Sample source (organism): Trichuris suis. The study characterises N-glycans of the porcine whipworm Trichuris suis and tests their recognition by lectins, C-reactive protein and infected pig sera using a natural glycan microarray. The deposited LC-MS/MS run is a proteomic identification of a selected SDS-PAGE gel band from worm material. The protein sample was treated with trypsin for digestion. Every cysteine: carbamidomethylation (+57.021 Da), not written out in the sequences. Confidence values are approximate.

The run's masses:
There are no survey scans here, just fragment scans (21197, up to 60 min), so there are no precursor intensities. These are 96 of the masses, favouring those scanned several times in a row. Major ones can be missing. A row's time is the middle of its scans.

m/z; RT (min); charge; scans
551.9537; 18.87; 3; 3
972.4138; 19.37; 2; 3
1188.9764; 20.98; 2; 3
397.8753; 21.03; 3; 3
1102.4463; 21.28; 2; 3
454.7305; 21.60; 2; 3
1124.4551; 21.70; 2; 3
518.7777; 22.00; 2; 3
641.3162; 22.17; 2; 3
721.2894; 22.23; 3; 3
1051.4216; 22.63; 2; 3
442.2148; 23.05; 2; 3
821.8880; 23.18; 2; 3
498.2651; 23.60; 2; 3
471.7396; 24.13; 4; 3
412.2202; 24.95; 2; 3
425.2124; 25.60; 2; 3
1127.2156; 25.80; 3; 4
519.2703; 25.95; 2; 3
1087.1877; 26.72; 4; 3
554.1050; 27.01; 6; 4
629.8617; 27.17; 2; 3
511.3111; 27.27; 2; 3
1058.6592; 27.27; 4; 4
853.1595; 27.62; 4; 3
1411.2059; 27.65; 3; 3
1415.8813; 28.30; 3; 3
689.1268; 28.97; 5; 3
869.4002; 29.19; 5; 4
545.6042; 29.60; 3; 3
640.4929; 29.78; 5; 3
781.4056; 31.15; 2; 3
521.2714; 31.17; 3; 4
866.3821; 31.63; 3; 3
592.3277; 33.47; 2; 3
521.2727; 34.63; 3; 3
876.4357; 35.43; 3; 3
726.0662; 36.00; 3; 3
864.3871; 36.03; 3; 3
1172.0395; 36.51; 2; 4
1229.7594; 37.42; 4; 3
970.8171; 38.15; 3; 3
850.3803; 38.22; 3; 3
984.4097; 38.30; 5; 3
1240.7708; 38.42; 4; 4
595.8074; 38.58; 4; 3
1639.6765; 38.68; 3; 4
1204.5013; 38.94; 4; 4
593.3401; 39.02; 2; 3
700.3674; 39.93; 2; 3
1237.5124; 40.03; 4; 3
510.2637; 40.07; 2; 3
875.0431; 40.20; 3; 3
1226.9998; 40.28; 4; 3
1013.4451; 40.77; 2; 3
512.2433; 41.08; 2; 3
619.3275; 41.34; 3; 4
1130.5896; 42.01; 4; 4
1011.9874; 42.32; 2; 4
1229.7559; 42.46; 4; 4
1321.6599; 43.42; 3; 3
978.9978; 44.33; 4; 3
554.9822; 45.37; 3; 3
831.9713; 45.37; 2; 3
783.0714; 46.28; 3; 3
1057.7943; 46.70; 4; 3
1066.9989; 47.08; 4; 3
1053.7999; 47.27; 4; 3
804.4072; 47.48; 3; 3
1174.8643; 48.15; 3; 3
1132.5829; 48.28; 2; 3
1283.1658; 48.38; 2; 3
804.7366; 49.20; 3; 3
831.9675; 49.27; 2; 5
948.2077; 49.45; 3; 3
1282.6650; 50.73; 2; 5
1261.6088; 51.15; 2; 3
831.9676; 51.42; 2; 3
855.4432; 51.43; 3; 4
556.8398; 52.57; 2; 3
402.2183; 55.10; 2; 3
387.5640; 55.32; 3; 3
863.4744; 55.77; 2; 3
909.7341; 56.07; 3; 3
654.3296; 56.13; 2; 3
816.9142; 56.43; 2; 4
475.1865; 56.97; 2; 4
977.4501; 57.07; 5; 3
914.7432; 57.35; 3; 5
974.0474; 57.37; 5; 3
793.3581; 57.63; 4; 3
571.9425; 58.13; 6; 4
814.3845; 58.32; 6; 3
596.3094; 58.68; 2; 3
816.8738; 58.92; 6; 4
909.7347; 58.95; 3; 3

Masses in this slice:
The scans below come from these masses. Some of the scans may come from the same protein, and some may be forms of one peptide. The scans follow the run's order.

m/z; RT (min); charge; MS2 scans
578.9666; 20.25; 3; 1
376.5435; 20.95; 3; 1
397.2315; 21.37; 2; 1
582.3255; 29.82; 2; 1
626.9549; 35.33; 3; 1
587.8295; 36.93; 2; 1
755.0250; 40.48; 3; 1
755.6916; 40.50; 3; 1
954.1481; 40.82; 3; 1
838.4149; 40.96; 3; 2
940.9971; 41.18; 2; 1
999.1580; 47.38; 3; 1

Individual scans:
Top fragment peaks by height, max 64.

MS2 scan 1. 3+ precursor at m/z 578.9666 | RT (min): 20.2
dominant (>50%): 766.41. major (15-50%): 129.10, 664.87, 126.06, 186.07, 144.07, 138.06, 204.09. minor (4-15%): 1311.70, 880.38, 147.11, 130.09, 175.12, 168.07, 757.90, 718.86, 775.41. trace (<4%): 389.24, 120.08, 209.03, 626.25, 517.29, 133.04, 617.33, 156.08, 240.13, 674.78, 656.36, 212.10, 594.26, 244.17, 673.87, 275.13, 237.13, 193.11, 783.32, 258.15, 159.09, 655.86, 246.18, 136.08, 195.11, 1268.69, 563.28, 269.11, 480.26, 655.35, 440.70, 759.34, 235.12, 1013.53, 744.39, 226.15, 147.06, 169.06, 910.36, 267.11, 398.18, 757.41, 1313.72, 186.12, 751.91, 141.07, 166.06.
Peak assignments: no assignments
Peptide matches: unassigned

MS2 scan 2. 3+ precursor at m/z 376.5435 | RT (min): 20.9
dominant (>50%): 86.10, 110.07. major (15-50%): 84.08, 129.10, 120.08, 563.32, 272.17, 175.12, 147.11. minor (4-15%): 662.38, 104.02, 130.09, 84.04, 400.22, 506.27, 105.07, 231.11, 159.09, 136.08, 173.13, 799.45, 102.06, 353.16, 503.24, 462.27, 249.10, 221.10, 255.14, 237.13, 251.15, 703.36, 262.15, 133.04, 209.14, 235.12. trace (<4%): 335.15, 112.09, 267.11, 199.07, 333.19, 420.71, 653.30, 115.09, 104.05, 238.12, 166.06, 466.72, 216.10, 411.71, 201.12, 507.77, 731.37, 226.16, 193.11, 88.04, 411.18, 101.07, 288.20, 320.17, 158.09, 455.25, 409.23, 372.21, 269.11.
Peak assignments:
- 175.12: y1
- 262.15: y2
- 462.27: y4
- 563.32: y5
- 662.38: y6
- 799.45: y7
- 400.22: y7++
- 507.77: y9++
- 201.12: b2
- 158.09: y1-NH3
- 455.25: y8-H2O++
- 173.13: a2
- 209.14: internal-HV-CO
- 216.10: internal-SQ
- 237.13: internal-HV
- 335.15: internal-SQH-H2O
- 353.16: internal-SQH
- 84.04: immonium Q-NH3
- 86.10: immonium L/I
- 101.07: immonium Q
- 110.07: immonium H
- 112.09: immonium R-NH3
Peptide matches:
1. LSQHVTSLSR, 0.99
Protein: Ferritin (M514_00269, A0A085NEH3)

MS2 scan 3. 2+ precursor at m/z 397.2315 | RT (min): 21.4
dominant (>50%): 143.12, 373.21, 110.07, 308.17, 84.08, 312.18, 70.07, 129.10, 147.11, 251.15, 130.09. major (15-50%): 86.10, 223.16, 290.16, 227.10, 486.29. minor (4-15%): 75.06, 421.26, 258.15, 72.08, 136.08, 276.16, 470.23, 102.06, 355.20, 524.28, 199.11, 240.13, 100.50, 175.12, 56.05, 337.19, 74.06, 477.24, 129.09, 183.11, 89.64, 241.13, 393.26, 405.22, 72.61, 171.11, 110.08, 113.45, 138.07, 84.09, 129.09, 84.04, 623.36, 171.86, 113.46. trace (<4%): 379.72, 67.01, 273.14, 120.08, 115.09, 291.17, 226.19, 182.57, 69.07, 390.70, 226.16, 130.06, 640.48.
Peak assignments:
- 147.11: y1
- 276.16: y2
- 373.21: y3
- 486.29: y4
- 312.18: y5++
- 171.11: b2
- 308.17: b3
- 421.26: b4
- 129.10: y1-H2O
- 130.09: y1-NH3
- 258.15: y2-H2O
- 355.20: y3-H2O
- 290.16: b3-H2O
- 143.12: a2
- 393.26: a4
- 199.11: internal-PE-CO
- 223.16: internal-HL-CO
- 227.10: internal-PE
- 251.15: internal-HL
- 405.22: internal-GHLP
- 477.24: internal-HLPE
- 70.07: immonium P
- 84.04: immonium E-H2O
- 84.08: immonium K-NH3
- 86.10: immonium L/I
- 102.06: immonium E
- 110.07: immonium H
Peptide matches:
1. LGHLPEK, 0.99
Protein: DUF7107 domain-containing protein (M513_07446, A0A085M3F3)

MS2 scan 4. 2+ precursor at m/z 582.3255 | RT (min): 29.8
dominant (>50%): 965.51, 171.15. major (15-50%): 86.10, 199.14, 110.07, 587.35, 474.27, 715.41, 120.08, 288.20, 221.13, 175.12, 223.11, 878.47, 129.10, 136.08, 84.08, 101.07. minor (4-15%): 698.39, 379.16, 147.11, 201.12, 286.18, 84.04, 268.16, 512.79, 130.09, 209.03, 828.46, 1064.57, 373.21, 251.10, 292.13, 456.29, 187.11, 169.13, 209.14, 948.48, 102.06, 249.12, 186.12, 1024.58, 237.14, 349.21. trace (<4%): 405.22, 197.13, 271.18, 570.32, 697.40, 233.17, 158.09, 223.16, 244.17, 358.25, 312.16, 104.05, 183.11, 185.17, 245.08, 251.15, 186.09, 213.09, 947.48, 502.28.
Peak assignments:
- 175.12: y1
- 288.20: y2
- 474.27: y4
- 587.35: y5
- 715.41: y6
- 878.47: y7
- 965.51: y8
- 1064.57: y9
- 199.14: b2
- 286.18: b3
- 158.09: y1-NH3
- 271.18: y2-NH3
- 697.40: y6-H2O
- 698.39: y6-NH3
- 349.21: y6-H2O++
- 948.48: y8-NH3
- 268.16: b3-H2O
- 171.15: a2
- 187.11: internal-VS
- 223.11: internal-SY-CO
- 251.10: internal-SY
- 292.13: internal-YQ
- 379.16: internal-SYQ
- 84.04: immonium E-H2O
- 86.10: immonium L/I
- 101.07: immonium Q
- 102.06: immonium E
- 136.08: immonium Y
Peptide matches:
1. VVSYQLGELR, 0.99
Protein: Uncharacterized protein (M513_00722, A0A085N6M9)

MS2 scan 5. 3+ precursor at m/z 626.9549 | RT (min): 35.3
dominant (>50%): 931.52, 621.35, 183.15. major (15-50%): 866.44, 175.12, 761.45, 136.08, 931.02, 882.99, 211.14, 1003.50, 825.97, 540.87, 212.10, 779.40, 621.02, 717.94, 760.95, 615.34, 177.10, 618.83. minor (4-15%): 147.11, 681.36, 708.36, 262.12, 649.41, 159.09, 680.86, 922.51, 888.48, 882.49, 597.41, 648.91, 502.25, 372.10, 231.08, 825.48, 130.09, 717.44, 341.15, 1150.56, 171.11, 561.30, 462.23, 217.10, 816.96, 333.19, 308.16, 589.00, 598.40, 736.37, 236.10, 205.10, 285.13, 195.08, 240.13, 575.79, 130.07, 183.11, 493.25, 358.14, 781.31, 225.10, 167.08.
Peak assignments:
- 175.12: y1
- 333.19: y3
- 462.23: y4
- 561.30: y5
- 708.36: y6
- 779.40: y7
- 866.44: y8
- 1003.50: y9
- 502.25: y9++
- 1150.56: y10
- 575.79: y10++
- 680.86: y12++
- 493.25: y9-H2O++
- 736.37: y13-H2O++
- 358.14: internal-PME
- 681.36: y12++ 13C
Peptide matches:
1. CPMEPLFHSAFVEASR selected as M+1, 0.90
Protein: Uncharacterized protein (M513_00722, A0A085N6M9)

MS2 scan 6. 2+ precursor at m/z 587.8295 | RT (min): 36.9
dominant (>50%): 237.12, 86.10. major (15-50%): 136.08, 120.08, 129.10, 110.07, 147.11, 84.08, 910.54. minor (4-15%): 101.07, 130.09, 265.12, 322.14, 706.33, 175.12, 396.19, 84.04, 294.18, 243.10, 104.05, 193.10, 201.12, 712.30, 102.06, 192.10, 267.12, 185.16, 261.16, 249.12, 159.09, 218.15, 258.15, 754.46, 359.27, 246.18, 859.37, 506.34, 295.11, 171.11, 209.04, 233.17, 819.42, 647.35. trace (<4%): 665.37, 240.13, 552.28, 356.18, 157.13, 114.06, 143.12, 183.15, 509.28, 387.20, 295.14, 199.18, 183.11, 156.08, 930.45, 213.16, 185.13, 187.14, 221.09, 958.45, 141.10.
Peak assignments:
- 147.11: y1
- 246.18: y2
- 359.27: y3
- 506.34: y4
- 910.54: y8
- 265.12: b2
- 322.14: b3
- 129.10: y1-H2O
- 130.09: y1-NH3
- 237.12: a2
- 183.11: internal-VT-H2O
- 185.16: internal-LV-CO
- 193.10: internal-YG-CO
- 201.12: internal-VT
- 213.16: internal-LV
- 221.09: internal-YG
- 233.17: internal-FL-CO
- 240.13: internal-GVT-H2O
- 249.12: internal-TF
- 258.15: internal-GVT
- 261.16: internal-FL
- 295.14: internal-FF
- 396.19: internal-TFF
- 509.28: internal-TFFL
- 84.08: immonium K-NH3
- 86.10: immonium L/I
- 120.08: immonium F
- 136.08: immonium Y
Peptide matches:
1. TYGVTFFLVK, 0.99
Protein: FERM domain-containing protein (M514_04603, A0A085NV24)

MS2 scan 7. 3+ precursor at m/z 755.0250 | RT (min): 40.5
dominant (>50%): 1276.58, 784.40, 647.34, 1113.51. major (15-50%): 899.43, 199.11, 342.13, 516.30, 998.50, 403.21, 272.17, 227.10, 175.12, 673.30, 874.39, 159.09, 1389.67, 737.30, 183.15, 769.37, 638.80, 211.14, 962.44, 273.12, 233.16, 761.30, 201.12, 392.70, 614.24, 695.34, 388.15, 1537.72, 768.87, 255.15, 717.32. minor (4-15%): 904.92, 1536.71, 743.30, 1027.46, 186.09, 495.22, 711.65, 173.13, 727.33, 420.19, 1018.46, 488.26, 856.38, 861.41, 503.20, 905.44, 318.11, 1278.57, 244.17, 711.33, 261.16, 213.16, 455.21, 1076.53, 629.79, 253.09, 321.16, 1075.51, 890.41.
Peak assignments:
- 175.12: y1
- 272.17: y2
- 403.21: y3
- 516.30: y4
- 647.34: y5
- 784.40: y6
- 392.70: y6++
- 899.43: y7
- 998.50: y8
- 1113.51: y9
- 1276.58: y10
- 638.80: y10++
- 1389.67: y11
- 695.34: y11++
- 1536.71: y12
- 768.87: y12++
- 861.41: y14++
- 904.92: y15++
- 962.44: y16++
- 211.14: b2
- 455.21: b4
- 727.33: b7
- 874.39: b8
- 255.15: y2-NH3
- 629.79: y10-H2O++
- 1018.46: y17-NH3++
- 856.38: b8-H2O
- 183.15: a2
- 186.09: internal-GQ
- 199.11: internal-PE-CO
- 227.10: internal-PE
- 233.16: internal-FI-CO
- 253.09: internal-DH
- 261.16: internal-FI
- 273.12: internal-SGQ
- 342.13: internal-PED
- 388.15: internal-DSGQ
- 420.19: internal-SGQF
- 614.24: internal-PEDSGQ
- 769.37: y12++ 13C
- 1537.72: y12 13C
Peptide matches:
1. LPEDSGQFIYDVDHMIMPR, 0.99
Protein: Uncharacterized protein (M513_00722, A0A085N6M9)

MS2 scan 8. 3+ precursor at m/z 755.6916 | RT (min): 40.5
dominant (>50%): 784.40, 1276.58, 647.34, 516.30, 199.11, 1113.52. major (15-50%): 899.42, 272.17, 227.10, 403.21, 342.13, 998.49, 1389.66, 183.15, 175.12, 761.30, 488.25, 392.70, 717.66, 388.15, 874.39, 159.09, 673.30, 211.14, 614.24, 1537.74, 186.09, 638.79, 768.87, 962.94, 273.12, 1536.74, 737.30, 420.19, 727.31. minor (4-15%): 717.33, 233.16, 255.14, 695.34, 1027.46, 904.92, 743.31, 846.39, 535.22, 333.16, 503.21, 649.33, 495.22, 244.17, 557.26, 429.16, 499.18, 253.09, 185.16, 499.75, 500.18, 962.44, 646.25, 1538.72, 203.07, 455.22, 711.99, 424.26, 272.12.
Peak assignments:
- 175.12: y1
- 272.17: y2
- 403.21: y3
- 516.30: y4
- 647.34: y5
- 784.40: y6
- 392.70: y6++
- 899.42: y7
- 998.49: y8
- 499.75: y8++
- 1113.52: y9
- 557.26: y9++
- 1276.58: y10
- 638.79: y10++
- 1389.66: y11
- 695.34: y11++
- 1536.74: y12
- 768.87: y12++
- 904.92: y15++
- 962.44: y16++
- 211.14: b2
- 455.22: b4
- 874.39: b8
- 255.14: y2-NH3
- 183.15: a2
- 186.09: internal-GQ
- 199.11: internal-PE-CO
- 203.07: internal-DS
- 227.10: internal-PE
- 253.09: internal-DH
- 273.12: internal-SGQ
- 333.16: internal-GQF
- 342.13: internal-PED
- 388.15: internal-DSGQ
- 420.19: internal-SGQF
- 429.16: internal-PEDS
- 614.24: internal-PEDSGQ
- 962.94: y16++ 13C
- 1537.74: y12 13C
Peptide matches:
1. LPEDSGQFIYDVDHMIMPR selected as M+2, 0.99
Protein: Uncharacterized protein (M513_00722, A0A085N6M9)

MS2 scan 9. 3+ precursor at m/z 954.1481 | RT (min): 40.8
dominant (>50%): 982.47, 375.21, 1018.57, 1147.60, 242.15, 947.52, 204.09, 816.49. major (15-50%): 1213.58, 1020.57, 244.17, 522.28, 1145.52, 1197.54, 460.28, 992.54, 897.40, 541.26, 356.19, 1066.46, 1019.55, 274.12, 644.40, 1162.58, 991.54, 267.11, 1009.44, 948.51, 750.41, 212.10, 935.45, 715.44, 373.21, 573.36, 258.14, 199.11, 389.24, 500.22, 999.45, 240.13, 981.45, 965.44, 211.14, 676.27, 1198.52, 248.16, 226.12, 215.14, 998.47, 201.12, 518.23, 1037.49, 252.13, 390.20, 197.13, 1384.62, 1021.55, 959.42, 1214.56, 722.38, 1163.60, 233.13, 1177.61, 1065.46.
Peak assignments:
- 389.24: y3
- 460.28: y4
- 573.36: y5
- 644.40: y6
- 715.44: y7
- 816.49: y8
- 947.52: y9
- 1018.57: y10
- 1147.60: y11
- 242.15: b2
- 356.19: b3
- 1213.58: b11
- 258.14: y2-H2O
- 722.38: y15-H2O++
- 541.26: b10-NH3++
Peptide matches:
1. LQNIDKPSSDDWGSGLEAMTAALALEK, 0.90
Protein: Ferritin (M514_00269, A0A085NEH3)

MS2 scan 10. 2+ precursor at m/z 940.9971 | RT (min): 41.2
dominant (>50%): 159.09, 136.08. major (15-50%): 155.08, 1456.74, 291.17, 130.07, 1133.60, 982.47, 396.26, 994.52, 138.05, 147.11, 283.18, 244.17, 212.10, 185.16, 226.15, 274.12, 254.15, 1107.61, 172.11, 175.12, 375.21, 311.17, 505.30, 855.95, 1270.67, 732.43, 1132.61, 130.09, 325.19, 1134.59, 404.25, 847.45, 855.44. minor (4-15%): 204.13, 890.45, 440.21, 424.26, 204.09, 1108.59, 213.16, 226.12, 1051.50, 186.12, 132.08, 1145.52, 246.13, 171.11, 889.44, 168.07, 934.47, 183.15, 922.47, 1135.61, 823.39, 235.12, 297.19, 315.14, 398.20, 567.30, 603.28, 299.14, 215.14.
Peak assignments:
- 147.11: y1
- 204.13: y2
- 291.17: y3
- 404.25: y4
- 505.30: y5
- 732.43: y7
- 847.45: y8
- 994.52: y9
- 1107.61: y10
- 1270.67: y11
- 1456.74: y13
- 855.44: y16++
- 171.11: b2
- 325.19: b4
- 424.26: b5
- 130.09: y1-NH3
- 186.12: y2-H2O
- 297.19: a4
- 396.26: a5
- 212.10: internal-GPG
- 254.15: internal-PGV
- 311.17: internal-GPGV
- 440.21: internal-PGVGE
- 603.28: internal-PGVGEY
- 136.08: immonium Y
- 855.95: y16++ 13C
Peptide matches:
1. LGPGVGEYLFDNLTLSGK selected as M+1, 0.99
Protein: Ferritin (M514_00269, A0A085NEH3)

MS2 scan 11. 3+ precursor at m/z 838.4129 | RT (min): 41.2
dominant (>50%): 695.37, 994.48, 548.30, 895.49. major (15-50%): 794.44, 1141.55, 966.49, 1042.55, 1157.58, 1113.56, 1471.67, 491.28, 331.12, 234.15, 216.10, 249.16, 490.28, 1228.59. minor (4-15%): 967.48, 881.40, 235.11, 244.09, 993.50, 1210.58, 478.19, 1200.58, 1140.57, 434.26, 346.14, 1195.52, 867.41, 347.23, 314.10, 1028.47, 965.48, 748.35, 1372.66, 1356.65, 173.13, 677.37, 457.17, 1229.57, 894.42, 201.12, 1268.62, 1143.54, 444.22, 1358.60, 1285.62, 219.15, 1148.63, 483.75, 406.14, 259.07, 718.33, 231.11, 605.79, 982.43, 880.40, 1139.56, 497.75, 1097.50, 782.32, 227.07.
Peak assignments: no assignments
Peptide matches: unknown

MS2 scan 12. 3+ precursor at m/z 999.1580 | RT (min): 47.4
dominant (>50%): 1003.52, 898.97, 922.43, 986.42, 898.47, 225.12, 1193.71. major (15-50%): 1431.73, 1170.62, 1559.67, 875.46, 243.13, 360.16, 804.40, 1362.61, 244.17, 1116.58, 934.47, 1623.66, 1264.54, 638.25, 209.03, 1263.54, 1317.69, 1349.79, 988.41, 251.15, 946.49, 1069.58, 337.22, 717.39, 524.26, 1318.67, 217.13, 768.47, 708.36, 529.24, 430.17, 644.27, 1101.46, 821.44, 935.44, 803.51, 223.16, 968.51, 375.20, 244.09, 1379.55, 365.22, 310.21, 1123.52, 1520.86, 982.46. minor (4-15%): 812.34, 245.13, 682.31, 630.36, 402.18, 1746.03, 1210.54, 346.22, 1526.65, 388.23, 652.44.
Peak assignments:
- 388.23: y4
- 630.36: y6
- 717.39: y7
- 875.46: y9
- 946.49: y10
- 1003.52: y11
- 244.09: b3
- 430.17: b4
- 529.24: b5
- 644.27: b6
- 1210.54: b12
- 402.18: a4
Peptide matches:
1. GADWVDPSDPAVIAENELLGAASSIEAAAR, 0.90
Protein: FERM domain-containing protein (M514_04603, A0A085NV24)
Looks chimeric with: EAPGPINFTTFLTLFGDR (2+), giving y9 1069.58, y10 1170.62, y11 1317.69, y12 1431.73

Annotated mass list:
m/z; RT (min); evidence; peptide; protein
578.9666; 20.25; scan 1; unassigned; -
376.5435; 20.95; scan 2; LSQHVTSLSR; Ferritin (A0A085NEH3)
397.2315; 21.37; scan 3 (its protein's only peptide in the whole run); LGHLPEK; DUF7107 domain-containing protein (A0A085M3F3) (rests on one peptide)
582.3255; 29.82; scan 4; VVSYQLGELR; Uncharacterized protein (A0A085N6M9)
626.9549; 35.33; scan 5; CPMEPLFHSAFVEASR selected as M+1; Uncharacterized protein (A0A085N6M9)
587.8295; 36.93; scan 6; TYGVTFFLVK; FERM domain-containing protein (A0A085NV24)
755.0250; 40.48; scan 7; LPEDSGQFIYDVDHMIMPR; Uncharacterized protein (A0A085N6M9)
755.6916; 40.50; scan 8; LPEDSGQFIYDVDHMIMPR selected as M+2; Uncharacterized protein (A0A085N6M9)
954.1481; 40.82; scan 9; LQNIDKPSSDDWGSGLEAMTAALALEK; Ferritin (A0A085NEH3)
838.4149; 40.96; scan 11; unassigned; -
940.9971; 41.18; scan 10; LGPGVGEYLFDNLTLSGK selected as M+1; Ferritin (A0A085NEH3)
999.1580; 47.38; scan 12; GADWVDPSDPAVIAENELLGAASSIEAAAR; FERM domain-containing protein (A0A085NV24)

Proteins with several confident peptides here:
- Scans 2, 9 and 10: 3 peptides of Ferritin (M514_00269, A0A085NEH3). These scans cover residues 134-160 and 200-227 of its 229 residues.
- Scans 4, 5, 7 and 8: 3 peptides of Uncharacterized protein (M513_00722, A0A085N6M9). These scans cover residues 74-108 and 195-204 of its 388 residues.
- Scans 6 and 12: 2 peptides of FERM domain-containing protein (M514_04603, A0A085NV24). These scans cover residues 314-323 and 2355-2384 of its 2612 residues.